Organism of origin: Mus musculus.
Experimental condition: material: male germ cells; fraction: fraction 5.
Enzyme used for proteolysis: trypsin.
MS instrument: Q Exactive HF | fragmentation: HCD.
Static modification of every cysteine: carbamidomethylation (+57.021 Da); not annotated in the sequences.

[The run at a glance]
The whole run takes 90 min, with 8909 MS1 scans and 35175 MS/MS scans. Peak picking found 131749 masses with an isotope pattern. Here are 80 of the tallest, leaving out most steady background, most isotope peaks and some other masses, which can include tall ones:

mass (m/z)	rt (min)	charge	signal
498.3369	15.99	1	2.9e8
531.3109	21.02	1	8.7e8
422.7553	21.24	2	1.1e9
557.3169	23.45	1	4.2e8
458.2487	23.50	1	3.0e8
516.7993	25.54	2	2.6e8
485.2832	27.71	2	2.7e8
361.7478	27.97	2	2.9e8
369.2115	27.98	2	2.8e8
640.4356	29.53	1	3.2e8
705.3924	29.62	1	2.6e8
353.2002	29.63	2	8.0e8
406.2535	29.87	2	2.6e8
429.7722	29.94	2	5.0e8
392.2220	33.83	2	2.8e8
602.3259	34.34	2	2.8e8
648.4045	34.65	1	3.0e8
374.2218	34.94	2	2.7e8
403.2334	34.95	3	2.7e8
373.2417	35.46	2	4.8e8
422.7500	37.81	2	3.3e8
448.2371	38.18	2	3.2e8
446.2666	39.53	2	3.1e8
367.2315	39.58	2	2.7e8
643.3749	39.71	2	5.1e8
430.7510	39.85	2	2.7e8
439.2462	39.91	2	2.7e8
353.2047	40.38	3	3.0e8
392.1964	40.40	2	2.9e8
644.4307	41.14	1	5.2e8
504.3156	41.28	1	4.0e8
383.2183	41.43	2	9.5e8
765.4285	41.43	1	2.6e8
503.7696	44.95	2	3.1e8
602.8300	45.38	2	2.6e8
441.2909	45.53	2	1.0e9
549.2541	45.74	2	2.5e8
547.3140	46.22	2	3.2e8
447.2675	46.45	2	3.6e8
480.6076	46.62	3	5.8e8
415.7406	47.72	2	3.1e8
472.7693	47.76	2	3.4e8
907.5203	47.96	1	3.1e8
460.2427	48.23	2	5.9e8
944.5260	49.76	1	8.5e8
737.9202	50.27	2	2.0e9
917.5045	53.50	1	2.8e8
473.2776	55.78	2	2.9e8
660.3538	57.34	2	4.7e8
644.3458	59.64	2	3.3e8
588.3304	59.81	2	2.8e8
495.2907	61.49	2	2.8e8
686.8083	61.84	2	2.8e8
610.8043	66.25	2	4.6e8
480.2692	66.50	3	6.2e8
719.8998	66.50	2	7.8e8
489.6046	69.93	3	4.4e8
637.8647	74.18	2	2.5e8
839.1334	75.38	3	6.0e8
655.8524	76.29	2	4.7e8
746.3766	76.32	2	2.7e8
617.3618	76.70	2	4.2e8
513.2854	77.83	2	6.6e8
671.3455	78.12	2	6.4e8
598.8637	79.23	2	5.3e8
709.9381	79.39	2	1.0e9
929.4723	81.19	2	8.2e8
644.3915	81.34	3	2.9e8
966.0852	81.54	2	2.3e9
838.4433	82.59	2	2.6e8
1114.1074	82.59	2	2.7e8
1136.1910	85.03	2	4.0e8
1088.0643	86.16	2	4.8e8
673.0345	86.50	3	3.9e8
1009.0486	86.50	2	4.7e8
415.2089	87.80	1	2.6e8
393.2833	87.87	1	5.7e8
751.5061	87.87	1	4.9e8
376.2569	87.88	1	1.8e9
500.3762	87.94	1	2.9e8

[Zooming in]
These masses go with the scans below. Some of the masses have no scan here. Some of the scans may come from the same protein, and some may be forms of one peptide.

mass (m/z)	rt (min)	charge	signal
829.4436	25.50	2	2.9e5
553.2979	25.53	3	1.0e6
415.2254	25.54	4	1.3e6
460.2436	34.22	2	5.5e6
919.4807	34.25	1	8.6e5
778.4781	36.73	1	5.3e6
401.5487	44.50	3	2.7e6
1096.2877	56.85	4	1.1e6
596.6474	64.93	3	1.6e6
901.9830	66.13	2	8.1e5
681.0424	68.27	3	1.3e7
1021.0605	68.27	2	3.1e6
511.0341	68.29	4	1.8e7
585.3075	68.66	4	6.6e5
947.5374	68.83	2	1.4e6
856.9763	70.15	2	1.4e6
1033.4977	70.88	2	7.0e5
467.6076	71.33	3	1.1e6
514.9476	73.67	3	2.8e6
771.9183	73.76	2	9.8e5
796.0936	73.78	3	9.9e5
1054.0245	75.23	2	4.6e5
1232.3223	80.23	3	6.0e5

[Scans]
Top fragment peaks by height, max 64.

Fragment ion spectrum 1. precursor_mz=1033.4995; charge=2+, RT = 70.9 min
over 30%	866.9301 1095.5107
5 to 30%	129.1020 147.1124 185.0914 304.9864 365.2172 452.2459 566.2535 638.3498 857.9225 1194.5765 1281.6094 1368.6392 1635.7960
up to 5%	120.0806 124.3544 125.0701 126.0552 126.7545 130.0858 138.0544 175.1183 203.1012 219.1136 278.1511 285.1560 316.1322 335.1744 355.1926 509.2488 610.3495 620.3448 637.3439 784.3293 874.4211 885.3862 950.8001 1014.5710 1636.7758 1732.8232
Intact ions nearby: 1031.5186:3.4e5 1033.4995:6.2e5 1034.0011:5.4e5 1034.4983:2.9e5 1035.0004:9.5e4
Top candidate: TTMPPGLSSVPLTSMGSSGMK
How sure: high, 99%
Runners-up: n/a
From: E1A-binding protein p400 (Ep400, Q8CHI8)
Fragment ions: y1-H2O (129.1020) | y1-NH3 (130.0858) | y1 (147.1124) | b2-H2O (185.0914) | b2 (203.1012) | y2 (278.1511) | b3-H2O (316.1322) | y3 (335.1744) | internal PGLS (355.1926) | internal PPGL (365.2172) | internal PPGLS (452.2459) | y6 (566.2535) | y8 (784.3293) | y18-H2O++ (857.9225) | y18++ (866.9301) | y11 (1095.5107) | y12 (1194.5765) | y13 (1281.6094) | y14 (1368.6392) | y17 (1635.7960)

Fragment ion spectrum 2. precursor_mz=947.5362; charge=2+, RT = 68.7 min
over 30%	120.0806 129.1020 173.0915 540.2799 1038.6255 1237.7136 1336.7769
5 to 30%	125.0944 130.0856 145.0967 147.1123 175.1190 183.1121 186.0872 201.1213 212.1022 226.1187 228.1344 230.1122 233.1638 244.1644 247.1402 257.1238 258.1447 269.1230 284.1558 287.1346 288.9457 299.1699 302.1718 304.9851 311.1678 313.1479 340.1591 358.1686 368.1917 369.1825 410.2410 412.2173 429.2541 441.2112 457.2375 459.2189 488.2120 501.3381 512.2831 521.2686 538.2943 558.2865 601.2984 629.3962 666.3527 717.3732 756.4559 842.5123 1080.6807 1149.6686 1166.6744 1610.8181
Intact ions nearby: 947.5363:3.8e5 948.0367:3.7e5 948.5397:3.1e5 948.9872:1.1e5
Top candidate: TAGQTVVAQPVNVQQLLK
How sure: high, 99%
Runners-up: n/a
From: E1A-binding protein p400 (Ep400, Q8CHI8)
Fragment ions: y1-H2O (129.1020) | y1-NH3 (130.0856) | a2 (145.0967) | y1 (147.1123) | b2 (173.0915) | internal TV-H2O (183.1121) | internal GQ (186.0872) | internal TV (201.1213) | b3-H2O (212.1022) | internal QP (226.1187) | internal VQ (228.1344) | b3 (230.1122) | internal QQ (257.1238) | internal GQT-H2O (269.1230) | internal GQT (287.1346) | internal VAQ (299.1699) | internal PVN (311.1678) | b4-H2O (340.1591) | b4 (358.1686) | internal PVNV (410.2410) | b5-H2O (441.2112) | b5 (459.2189) | y4 (501.3381) | internal PVNVQ (538.2943) | b6-H2O (540.2799) | b6 (558.2865) | y5 (629.3962) | internal PVNVQQ (666.3527) | y7 (842.5123) | y9 (1038.6255) | y10-NH3 (1149.6686) | y10 (1166.6744) | y11 (1237.7136) | y12 (1336.7769)

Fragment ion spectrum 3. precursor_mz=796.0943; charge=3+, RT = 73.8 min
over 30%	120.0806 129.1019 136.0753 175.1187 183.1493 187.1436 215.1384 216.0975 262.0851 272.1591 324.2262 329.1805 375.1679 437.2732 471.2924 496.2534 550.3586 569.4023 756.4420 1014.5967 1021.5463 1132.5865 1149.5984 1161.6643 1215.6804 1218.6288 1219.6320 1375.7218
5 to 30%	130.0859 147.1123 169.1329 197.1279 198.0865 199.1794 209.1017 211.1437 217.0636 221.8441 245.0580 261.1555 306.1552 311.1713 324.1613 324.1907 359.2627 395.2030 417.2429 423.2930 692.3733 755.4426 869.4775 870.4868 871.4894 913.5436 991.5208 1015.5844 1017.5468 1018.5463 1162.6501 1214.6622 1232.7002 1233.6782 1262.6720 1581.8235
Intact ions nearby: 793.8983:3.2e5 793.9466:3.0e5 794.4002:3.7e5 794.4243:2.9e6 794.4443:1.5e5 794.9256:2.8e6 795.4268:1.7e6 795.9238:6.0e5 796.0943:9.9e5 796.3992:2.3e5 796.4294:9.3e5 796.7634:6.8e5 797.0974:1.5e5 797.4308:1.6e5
Top candidate: VSHATPVIADYAFTTLRPELGK
How sure: high, 99%
Runners-up: n/a
From: GTP-binding protein 10 (Gtpbp10, Q8K013)
Fragment ions: immonium F (120.0806) | y1-H2O (129.1019) | y1-NH3 (130.0859) | immonium Y (136.0753) | y1 (147.1123) | y5++ (272.1591) | b3-H2O (306.1552) | b3 (324.1613) | b4 (395.2030) | b5 (496.2534) | b7 (692.3733) | y8 (913.5436) | b10 (991.5208) | y9 (1014.5967) | y10 (1161.6643) | y11-NH3 (1215.6804) | y11 (1232.7002) | y14 (1581.8235)

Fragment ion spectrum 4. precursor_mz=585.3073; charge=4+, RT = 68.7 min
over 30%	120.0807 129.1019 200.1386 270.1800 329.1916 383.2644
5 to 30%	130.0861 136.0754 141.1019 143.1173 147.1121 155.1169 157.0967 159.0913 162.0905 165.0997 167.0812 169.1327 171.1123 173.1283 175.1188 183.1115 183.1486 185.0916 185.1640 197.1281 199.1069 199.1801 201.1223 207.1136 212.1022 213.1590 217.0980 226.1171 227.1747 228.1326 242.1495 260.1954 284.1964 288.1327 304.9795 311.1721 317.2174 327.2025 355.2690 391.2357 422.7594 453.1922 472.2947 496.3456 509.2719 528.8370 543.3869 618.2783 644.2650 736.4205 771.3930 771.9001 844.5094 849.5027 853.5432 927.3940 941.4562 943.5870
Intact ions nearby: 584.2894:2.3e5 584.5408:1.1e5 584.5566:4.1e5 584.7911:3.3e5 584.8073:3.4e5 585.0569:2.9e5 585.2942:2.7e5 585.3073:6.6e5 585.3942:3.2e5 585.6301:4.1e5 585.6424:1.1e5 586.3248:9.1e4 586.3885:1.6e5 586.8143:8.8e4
Top candidate: HLRPGGILVLEPQPWSSYCK as its M+1 isotope
How sure: medium, 80%
Runners-up: another sequence or form - very low, 20%
From: 7SK snRNA methylphosphate capping enzyme (Mepce, Q8K3A9), if the peptide is right
Fragment ions: y1-H2O (129.1019) | y1-NH3 (130.0861) | immonium Y (136.0754) | y1 (147.1121) | immonium W (159.0913) | b8++ (422.7594) | b9++ (472.2947) | b10++ (528.8370) | y5 (644.2650) | b8 (844.5094) | y7 (927.3940) | b9 (943.5870)

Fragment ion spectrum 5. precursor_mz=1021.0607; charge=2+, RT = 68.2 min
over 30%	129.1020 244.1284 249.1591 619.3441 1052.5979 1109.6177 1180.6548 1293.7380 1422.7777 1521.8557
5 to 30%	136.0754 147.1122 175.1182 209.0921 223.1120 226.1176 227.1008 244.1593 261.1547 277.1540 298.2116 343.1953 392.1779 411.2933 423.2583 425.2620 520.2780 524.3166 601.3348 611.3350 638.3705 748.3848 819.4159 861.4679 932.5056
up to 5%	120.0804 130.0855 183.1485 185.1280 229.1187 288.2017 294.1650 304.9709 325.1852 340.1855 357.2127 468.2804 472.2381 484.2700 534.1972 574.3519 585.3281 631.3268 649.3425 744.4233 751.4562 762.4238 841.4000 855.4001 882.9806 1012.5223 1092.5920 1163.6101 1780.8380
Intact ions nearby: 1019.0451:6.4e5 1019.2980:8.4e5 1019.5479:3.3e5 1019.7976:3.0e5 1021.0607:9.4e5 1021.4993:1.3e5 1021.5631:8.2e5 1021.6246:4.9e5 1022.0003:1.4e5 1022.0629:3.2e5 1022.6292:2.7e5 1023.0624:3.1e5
Top candidate: YIDKVEIAGPGFINVHLR
How sure: high, 99%
Runners-up: n/a
From: Arginine--tRNA ligase, cytoplasmic (Rars1, Q9D0I9)
Fragment ions: immonium F (120.0804) | immonium Y (136.0754) | y1 (175.1182) | internal IA (185.1280) | internal AGP (226.1176) | internal ID (229.1187) | internal DK (244.1284) | a2 (249.1591) | b2 (277.1540) | y2 (288.2017) | internal DKV (343.1953) | internal IDK (357.2127) | b3 (392.1779) | y3 (425.2620) | internal DKVE (472.2381) | b4 (520.2780) | b5-H2O (601.3348) | b5 (619.3441) | y5 (638.3705) | b6 (748.3848) | y6 (751.4562) | b7 (861.4679) | y16++ (882.9806) | b8 (932.5056) | y9 (1052.5979) | y10-NH3 (1092.5920) | y10 (1109.6177) | y11 (1180.6548) | y12 (1293.7380) | y13 (1422.7777) | y14 (1521.8557)

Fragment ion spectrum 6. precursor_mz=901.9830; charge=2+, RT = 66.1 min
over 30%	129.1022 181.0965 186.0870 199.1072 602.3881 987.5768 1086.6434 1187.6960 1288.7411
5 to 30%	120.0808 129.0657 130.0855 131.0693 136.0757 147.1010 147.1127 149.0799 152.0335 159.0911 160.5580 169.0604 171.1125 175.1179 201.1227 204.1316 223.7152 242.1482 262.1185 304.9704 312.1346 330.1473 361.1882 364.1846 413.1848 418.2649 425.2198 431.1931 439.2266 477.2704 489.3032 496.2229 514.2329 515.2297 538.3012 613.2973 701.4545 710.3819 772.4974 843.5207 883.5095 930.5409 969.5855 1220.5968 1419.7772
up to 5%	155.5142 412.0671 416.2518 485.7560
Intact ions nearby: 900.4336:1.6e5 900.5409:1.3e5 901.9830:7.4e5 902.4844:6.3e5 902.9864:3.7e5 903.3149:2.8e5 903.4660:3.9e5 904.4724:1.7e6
Top candidate: GQPTMTTVGSAAVLAGTIK
How sure: high, 99%
Runners-up: n/a
From: E1A-binding protein p400 (Ep400, Q8CHI8)
Fragment ions: internal AG (129.0657) | y1-H2O (129.1022) | y1-NH3 (130.0855) | y1 (147.1127) | b2-NH3 (169.0604) | internal AV (171.1125) | internal PT-H2O (181.0965) | b2 (186.0870) | internal PT (199.1072) | internal TV (201.1227) | internal AAV (242.1482) | internal PTM-H2O (312.1346) | internal PTM (330.1473) | y4 (418.2649) | internal PTMT (431.1931) | y5 (489.3032) | b5 (515.2297) | y6 (602.3881) | y7 (701.4545) | y8 (772.4974) | y9 (843.5207) | y11-H2O (969.5855) | y11 (987.5768) | y12 (1086.6434) | y13 (1187.6960) | y14 (1288.7411) | y15 (1419.7772)

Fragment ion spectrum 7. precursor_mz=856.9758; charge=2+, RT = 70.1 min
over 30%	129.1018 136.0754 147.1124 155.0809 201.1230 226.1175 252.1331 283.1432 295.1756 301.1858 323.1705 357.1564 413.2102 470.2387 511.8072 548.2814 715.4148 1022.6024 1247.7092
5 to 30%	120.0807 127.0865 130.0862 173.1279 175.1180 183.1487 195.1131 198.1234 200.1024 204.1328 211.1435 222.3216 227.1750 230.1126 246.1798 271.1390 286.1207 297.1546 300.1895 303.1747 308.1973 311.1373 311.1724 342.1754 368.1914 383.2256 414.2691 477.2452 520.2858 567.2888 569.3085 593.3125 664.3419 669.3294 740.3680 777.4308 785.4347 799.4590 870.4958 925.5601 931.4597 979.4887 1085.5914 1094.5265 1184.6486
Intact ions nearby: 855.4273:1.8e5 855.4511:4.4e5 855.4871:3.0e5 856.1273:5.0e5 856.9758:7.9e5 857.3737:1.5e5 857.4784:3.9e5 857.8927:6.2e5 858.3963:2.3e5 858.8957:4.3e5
Top candidate: SLVTQVSQATGVQLPGK
How sure: high, 99%
Runners-up: n/a
From: E1A-binding protein p400 (Ep400, Q8CHI8)
Fragment ions: y1-H2O (129.1018) | y1-NH3 (130.0862) | y1 (147.1124) | a2 (173.1279) | b2 (201.1230) | y2 (204.1328) | b3 (300.1895) | y3 (301.1858) | b4-H2O (383.2256) | y4 (414.2691) | y8 (799.4590) | y9 (870.4958) | y11 (1085.5914) | y12 (1184.6486)
Probable co-eluting peptide: GAAAAAAGQAGTVPPGAPGAPPLPGMAIVK (3+, m/z 856.13): b3 (200.1024) | y2 (246.1798) | b4 (271.1390) | b5 (342.1754) | b6 (413.2102) | b9 (669.3294) | y7 (715.4148) | b10 (740.3680) | y10 (1022.6024) | y13 (1247.7092)

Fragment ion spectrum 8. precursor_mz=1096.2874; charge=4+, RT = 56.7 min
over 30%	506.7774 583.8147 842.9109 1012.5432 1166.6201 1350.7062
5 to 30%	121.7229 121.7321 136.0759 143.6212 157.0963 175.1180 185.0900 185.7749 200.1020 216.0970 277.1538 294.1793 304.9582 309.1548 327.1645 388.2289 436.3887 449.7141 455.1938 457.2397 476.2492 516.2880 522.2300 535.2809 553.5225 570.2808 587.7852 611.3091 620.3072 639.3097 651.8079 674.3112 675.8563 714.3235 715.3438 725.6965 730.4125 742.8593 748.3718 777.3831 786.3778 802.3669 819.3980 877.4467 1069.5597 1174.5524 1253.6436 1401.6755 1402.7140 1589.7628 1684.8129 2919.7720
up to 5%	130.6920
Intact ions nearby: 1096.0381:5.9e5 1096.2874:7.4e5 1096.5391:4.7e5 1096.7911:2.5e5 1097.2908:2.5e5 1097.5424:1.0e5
Top candidate: RFEHGSPSYIQVTSPMSQQVQTQSPTQPSPGPGQTLQNVR as its M+2 isotope
How sure: fairly high, 90%
Runners-up: n/a
From: E1A-binding protein p400 (Ep400, Q8CHI8)
Fragment ions: immonium Y (136.0759) | internal SP-CO (157.0963) | y1 (175.1180) | internal SP (185.0900) | internal SQ (216.0970) | internal YI (277.1538) | internal PGPG (309.1548) | internal PTQ (327.1645) | y3 (388.2289) | b8++ (449.7141) | internal QVQT (457.2397) | y9++ (506.7774) | y4 (516.2880) | b9-H2O++ (522.2300) | y10++ (535.2809) | b4 (570.2808) | y11++ (583.8147) | b10++ (587.7852) | b11++ (651.8079) | y13++ (675.8563) | b6 (714.3235) | y6 (730.4125) | b13-H2O++ (742.8593) | b14-H2O++ (786.3778) | y9 (1012.5432) | y10 (1069.5597) | y11 (1166.6201) | b10 (1174.5524) | y12 (1253.6436) | y13 (1350.7062) | b12 (1401.6755) | b14 (1589.7628) | b31++ (1684.8129)

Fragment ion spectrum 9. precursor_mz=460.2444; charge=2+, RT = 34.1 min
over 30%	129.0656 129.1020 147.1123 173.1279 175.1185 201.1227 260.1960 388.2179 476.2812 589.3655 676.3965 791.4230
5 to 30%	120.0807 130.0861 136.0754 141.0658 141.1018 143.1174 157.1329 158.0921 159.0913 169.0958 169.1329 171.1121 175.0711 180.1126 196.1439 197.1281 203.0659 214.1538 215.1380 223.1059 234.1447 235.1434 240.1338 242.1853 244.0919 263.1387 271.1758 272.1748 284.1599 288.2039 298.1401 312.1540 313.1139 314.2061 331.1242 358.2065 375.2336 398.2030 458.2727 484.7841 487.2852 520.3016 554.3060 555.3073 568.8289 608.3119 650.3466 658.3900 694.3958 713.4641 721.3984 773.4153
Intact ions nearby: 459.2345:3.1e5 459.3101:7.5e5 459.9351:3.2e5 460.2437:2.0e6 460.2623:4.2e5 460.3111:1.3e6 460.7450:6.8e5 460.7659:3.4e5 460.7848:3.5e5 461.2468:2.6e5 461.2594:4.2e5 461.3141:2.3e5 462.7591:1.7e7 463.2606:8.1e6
Top candidate: GADSLTSLR
How sure: high, 99%
Runners-up: n/a
From: Transcription factor BTF3 (Btf3, Q64152) (or a close relative)
Fragment ions: b2 (129.0656) | y1-NH3 (158.0921) | y1 (175.1185) | b3 (244.0919) | y2-NH3 (271.1758) | y2 (288.2039) | b4-H2O (313.1139) | b4 (331.1242) | y3-NH3 (358.2065) | y3 (375.2336) | y4-H2O (458.2727) | y4 (476.2812) | y5 (589.3655) | y6-H2O (658.3900) | y6 (676.3965) | y7-H2O (773.4153) | y7 (791.4230)

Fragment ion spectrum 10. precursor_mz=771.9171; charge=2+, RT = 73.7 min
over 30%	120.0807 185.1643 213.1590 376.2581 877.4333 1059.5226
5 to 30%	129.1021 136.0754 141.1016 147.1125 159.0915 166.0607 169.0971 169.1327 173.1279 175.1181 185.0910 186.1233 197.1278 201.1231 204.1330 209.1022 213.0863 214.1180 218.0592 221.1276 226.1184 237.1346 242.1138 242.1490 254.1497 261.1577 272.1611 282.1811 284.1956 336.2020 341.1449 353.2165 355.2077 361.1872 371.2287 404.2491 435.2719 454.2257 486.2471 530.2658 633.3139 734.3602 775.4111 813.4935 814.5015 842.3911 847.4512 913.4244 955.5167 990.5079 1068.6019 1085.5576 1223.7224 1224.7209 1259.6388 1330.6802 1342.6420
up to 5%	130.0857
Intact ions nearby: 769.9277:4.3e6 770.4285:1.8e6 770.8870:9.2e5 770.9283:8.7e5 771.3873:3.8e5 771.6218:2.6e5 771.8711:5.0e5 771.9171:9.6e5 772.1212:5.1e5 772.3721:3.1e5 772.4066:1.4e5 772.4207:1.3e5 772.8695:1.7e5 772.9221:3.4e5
Top candidate: VIASLPDLTFMHAK
How sure: high, 99%
Runners-up: n/a
From: Aftiphilin (Aftph, Q80WT5)
Fragment ions: immonium F (120.0807) | y1-H2O (129.1021) | y1-NH3 (130.0857) | y1 (147.1125) | internal PD-CO (185.0910) | a2 (185.1643) | y2-NH3 (201.1231) | internal HA (209.1022) | internal PD (213.0863) | b2 (213.1590) | internal IAS-H2O (254.1497) | internal IAS (272.1611) | b3 (284.1956) | b4-H2O (353.2165) | y3 (355.2077) | b4 (371.2287) | y4 (486.2471) | y9++ (530.2658) | y5 (633.3139) | y6 (734.3602) | y7 (847.4512) | y9 (1059.5226) | y11 (1259.6388) | y12 (1330.6802)

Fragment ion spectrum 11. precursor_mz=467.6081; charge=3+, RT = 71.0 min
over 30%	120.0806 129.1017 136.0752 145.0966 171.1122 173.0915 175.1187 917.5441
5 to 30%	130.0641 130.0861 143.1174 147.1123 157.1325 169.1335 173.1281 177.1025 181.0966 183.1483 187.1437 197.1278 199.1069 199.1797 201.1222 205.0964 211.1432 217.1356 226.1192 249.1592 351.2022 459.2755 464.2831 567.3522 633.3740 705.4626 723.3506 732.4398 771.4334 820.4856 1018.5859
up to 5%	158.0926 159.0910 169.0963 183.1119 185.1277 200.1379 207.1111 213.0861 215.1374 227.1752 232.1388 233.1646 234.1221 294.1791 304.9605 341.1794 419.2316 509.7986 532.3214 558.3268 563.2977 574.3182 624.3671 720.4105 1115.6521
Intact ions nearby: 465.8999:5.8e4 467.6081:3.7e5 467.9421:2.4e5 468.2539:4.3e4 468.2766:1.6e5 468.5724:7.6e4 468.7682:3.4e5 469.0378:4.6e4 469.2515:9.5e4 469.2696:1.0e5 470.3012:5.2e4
Top candidate: TALPTPDKLLGFK
How sure: high, 99%
Runners-up: n/a
From: Ubiquitin-like modifier-activating enzyme 1 Y (Uba1y, P31254)
Fragment ions: immonium F (120.0806) | y1-H2O (129.1017) | y1-NH3 (130.0861) | internal LG-CO (143.1174) | a2 (145.0966) | y1 (147.1123) | internal AL-CO (157.1325) | internal LG (171.1122) | b2 (173.0915) | internal GF-CO (177.1025) | internal PT-H2O (181.0966) | internal LP-CO (183.1483) | internal AL (185.1277) | internal PT (199.1069) | internal LL-CO (199.1797) | internal GF (205.0964) | internal LP (211.1432) | internal PD (213.0861) | internal LL (227.1752) | y2 (294.1791) | internal PDK (341.1794) | y3 (351.2022) | y8++ (459.2755) | y4 (464.2831) | y9++ (509.7986) | y10++ (558.3268) | internal PDKLL (567.3522) | internal PDKLLG (624.3671) | y6 (705.4626) | y7 (820.4856) | y8 (917.5441) | y9 (1018.5859) | y10 (1115.6521)

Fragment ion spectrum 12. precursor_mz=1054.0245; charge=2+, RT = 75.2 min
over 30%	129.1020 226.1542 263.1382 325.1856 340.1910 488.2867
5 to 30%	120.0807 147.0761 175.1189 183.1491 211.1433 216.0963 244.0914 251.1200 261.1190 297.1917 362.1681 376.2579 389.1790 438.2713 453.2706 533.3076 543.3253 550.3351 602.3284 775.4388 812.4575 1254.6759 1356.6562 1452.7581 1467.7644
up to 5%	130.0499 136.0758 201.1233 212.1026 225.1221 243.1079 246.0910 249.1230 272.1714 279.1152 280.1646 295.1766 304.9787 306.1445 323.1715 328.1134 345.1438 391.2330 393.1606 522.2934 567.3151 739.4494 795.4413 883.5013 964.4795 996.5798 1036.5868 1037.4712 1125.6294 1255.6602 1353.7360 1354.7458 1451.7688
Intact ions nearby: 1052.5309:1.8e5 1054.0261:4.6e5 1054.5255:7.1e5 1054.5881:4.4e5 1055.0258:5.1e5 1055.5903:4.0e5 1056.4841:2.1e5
Top candidate: KLGVNNISGIEEVNMFTNQ
How sure: high, 99%
Runners-up: n/a
From: Transcription factor BTF3 (Btf3, Q64152)
Fragment ions: immonium F (120.0807) | y1-NH3 (130.0499) | y1 (147.0761) | y2-H2O (243.1079) | y2-NH3 (244.0914) | y2 (261.1190) | y3-NH3 (345.1438) | y3 (362.1681) | b7 (739.4494) | b9 (883.5013) | b10 (996.5798) | b11 (1125.6294) | b12 (1254.6759) | b13 (1353.7360) | b13 isotope (1354.7458) | b14 (1467.7644)

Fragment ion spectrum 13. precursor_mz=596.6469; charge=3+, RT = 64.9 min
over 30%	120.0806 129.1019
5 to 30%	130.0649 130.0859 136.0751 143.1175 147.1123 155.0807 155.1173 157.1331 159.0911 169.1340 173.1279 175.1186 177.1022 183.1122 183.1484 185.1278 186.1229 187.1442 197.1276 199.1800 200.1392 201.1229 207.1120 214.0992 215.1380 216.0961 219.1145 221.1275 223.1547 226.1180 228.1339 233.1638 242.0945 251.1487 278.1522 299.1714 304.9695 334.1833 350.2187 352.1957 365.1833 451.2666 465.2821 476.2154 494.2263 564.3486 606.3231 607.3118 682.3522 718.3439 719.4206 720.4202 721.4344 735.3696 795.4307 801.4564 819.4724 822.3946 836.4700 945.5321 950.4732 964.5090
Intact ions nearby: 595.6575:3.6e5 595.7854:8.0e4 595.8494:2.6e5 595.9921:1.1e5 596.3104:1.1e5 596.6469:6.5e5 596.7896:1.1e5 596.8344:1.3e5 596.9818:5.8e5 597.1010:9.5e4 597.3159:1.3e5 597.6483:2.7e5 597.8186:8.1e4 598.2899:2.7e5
Top candidate: ITHLVPGTFSQLESMK
How sure: high, 99%
Runners-up: n/a
From: Peroxidasin homolog (Pxdn, Q3UQ28)
Fragment ions: immonium F (120.0806) | y1-H2O (129.1019) | y1-NH3 (130.0859) | y1 (147.1123) | internal PG (155.0807) | a2 (187.1442) | b2-H2O (197.1276) | b2 (215.1380) | internal SQ (216.0961) | internal HL-CO (223.1547) | internal HL (251.1487) | y2 (278.1522) | b3-H2O (334.1833) | internal HLV (350.2187) | b3 (352.1957) | y3 (365.1833) | internal THLV (451.2666) | b4 (465.2821) | y4-H2O (476.2154) | y4 (494.2263) | b5 (564.3486) | y5 (607.3118) | y6-NH3 (718.3439) | y6 (735.3696) | b8-H2O (801.4564) | b8 (819.4724) | y7 (822.3946)

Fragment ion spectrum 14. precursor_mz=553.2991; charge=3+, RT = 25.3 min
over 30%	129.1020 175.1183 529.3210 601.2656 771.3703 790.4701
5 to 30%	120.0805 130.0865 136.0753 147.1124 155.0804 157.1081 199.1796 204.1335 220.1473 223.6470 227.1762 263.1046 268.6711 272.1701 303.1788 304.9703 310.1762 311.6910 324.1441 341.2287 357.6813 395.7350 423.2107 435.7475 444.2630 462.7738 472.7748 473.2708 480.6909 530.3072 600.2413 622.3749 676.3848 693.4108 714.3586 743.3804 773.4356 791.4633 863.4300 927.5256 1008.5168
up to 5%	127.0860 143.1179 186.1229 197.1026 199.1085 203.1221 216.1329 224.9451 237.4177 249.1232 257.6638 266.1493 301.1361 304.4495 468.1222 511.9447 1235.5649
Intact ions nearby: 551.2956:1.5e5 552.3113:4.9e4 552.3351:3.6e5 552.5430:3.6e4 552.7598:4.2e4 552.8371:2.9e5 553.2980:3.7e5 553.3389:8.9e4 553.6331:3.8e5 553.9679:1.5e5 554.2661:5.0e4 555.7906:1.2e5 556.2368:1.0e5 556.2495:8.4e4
Top candidate: RGGGGTDLGPPAPPRPR
How sure: high, 99%
Runners-up: n/a
From: 7SK snRNA methylphosphate capping enzyme (Mepce, Q8K3A9)
Fragment ions: internal GP-CO (127.0860) | internal GP (155.0804) | y1-H2O (157.1081) | y1 (175.1183) | b2-NH3 (197.1026) | internal PPA (266.1493) | y2 (272.1701) | b7++ (301.1361) | y5-NH3++ (303.1788) | y5++ (311.6910) | b8++ (357.6813) | y7++ (395.7350) | y8-NH3++ (435.7475) | y8++ (444.2630) | y9++ (472.7748) | y10++ (529.3210) | b7 (601.2656) | y5 (622.3749) | y6-NH3 (676.3848) | y6 (693.4108) | a9 (743.3804) | b9 (771.3703) | y7-NH3 (773.4356) | y7 (790.4701)

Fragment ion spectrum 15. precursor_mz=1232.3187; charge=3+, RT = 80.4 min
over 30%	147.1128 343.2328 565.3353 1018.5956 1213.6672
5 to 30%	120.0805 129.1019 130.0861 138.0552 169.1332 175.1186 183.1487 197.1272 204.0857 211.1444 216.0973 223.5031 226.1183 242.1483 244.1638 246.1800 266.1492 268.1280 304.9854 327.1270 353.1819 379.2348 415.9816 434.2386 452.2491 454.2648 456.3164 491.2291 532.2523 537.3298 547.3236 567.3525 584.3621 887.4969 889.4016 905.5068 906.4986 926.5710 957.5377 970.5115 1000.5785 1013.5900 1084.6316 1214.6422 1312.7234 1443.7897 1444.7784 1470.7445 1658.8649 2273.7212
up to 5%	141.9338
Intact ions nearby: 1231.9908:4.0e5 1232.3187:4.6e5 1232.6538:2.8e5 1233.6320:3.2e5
Top candidate: LPPASVPATALPSTLQFSQQSQMVEASTQLQIPVK as its M+2 isotope
How sure: fairly high, 90%
Runners-up: n/a
From: E1A-binding protein p400 (Ep400, Q8CHI8)
Fragment ions: immonium F (120.0805) | y1-H2O (129.1019) | y1-NH3 (130.0861) | y1 (147.1128) | internal VP-CO (169.1332) | a2 (183.1487) | internal VP (197.1272) | b2 (211.1444) | internal SQ (216.0973) | internal LQ (242.1483) | y2 (246.1800) | internal PPA (266.1492) | y3 (343.2328) | internal PPAS (353.1819) | b4 (379.2348) | internal PPASV (452.2491) | internal PATAL (454.2648) | y4 (456.3164) | b6-H2O (547.3236) | b6 (565.3353) | y5-NH3 (567.3525) | b10-H2O (887.4969) | b10 (905.5068) | y8 (926.5710) | b11-H2O (1000.5785) | y9 (1013.5900) | b11 (1018.5956) | y10 (1084.6316) | y11 (1213.6672) | y12 (1312.7234) | y13 (1443.7897) | y15 (1658.8649)

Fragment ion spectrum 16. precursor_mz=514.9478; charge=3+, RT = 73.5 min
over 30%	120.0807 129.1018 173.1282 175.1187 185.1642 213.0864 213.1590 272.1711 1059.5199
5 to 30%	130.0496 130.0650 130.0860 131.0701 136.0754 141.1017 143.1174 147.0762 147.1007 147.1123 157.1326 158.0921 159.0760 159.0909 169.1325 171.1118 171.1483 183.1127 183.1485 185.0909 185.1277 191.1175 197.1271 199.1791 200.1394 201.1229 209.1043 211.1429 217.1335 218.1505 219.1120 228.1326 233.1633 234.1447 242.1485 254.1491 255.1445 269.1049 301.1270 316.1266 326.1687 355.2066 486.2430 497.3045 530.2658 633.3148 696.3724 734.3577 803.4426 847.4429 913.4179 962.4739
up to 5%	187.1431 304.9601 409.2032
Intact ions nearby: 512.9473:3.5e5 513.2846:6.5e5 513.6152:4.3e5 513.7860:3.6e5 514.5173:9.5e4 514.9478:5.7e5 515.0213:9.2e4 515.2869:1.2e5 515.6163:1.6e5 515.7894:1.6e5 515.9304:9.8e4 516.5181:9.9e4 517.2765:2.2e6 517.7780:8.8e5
Same neutral mass as scan 10, at another charge and at about the same time. Recurring here: scan 10's y1, y3, y4, y5, y6, y7, y9 and y9++.
Top candidate: VIASLPDLTFMHAK
How sure: high, 99%
Runners-up: n/a
From: Aftiphilin (Aftph, Q80WT5)
Fragment ions: immonium F (120.0807) | y1-H2O (129.1018) | y1-NH3 (130.0860) | y1 (147.1123) | a2 (185.1642) | y2-H2O (200.1394) | y2-NH3 (201.1229) | b2 (213.1590) | y2 (218.1505) | internal LPD (326.1687) | y3 (355.2066) | y4 (486.2430) | y9++ (530.2658) | y5 (633.3148) | y6 (734.3577) | y7 (847.4429) | y8 (962.4739) | y9 (1059.5199)

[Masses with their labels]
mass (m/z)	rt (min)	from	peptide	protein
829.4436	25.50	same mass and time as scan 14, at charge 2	RGGGGTDLGPPAPPRPR	Mepce
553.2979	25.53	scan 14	RGGGGTDLGPPAPPRPR	Mepce
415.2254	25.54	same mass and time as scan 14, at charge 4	RGGGGTDLGPPAPPRPR	Mepce
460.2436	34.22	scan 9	GADSLTSLR	Btf3 (or a close relative)
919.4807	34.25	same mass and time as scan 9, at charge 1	GADSLTSLR	Btf3 (or a close relative)
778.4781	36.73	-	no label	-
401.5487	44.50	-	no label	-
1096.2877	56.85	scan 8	RFEHGSPSYIQVTSPMSQQVQTQSPTQPSPGPGQTLQNVR as its M+2 isotope	Ep400
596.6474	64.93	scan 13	ITHLVPGTFSQLESMK	Pxdn
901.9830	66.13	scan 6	GQPTMTTVGSAAVLAGTIK	Ep400
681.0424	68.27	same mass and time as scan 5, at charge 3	YIDKVEIAGPGFINVHLR	Rars1
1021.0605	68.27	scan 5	YIDKVEIAGPGFINVHLR	Rars1
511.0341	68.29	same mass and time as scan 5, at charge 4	YIDKVEIAGPGFINVHLR	Rars1
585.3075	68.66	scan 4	HLRPGGILVLEPQPWSSYCK as its M+1 isotope (uncertain)	Mepce, if the peptide is right
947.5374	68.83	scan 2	TAGQTVVAQPVNVQQLLK	Ep400
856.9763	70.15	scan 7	SLVTQVSQATGVQLPGK	Ep400
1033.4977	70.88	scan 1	TTMPPGLSSVPLTSMGSSGMK	Ep400
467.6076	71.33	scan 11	TALPTPDKLLGFK	Uba1y
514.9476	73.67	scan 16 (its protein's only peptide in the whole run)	VIASLPDLTFMHAK	Aftph (rests on one peptide)
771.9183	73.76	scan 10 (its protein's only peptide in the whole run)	VIASLPDLTFMHAK	Aftph (rests on one peptide)
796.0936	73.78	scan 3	VSHATPVIADYAFTTLRPELGK	Gtpbp10
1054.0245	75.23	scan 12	KLGVNNISGIEEVNMFTNQ	Btf3
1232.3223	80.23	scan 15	LPPASVPATALPSTLQFSQQSQMVEASTQLQIPVK as its M+2 isotope	Ep400

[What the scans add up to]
- Scans 1, 2, 6, 7, 8 and 15: 6 peptides of E1A-binding protein p400 (Ep400, Q8CHI8). These scans cover residues 111-150, 325-345, 595-629, 2529-2547, 2656-2672 and 2863-2880 of its 3072 residues.
- Scans 9 and 12: 2 peptides of Transcription factor BTF3 (Btf3, Q64152). These scans cover residues 92-110 and 153-161 of its 204 residues. 1 of the peptides could also come from a close relative.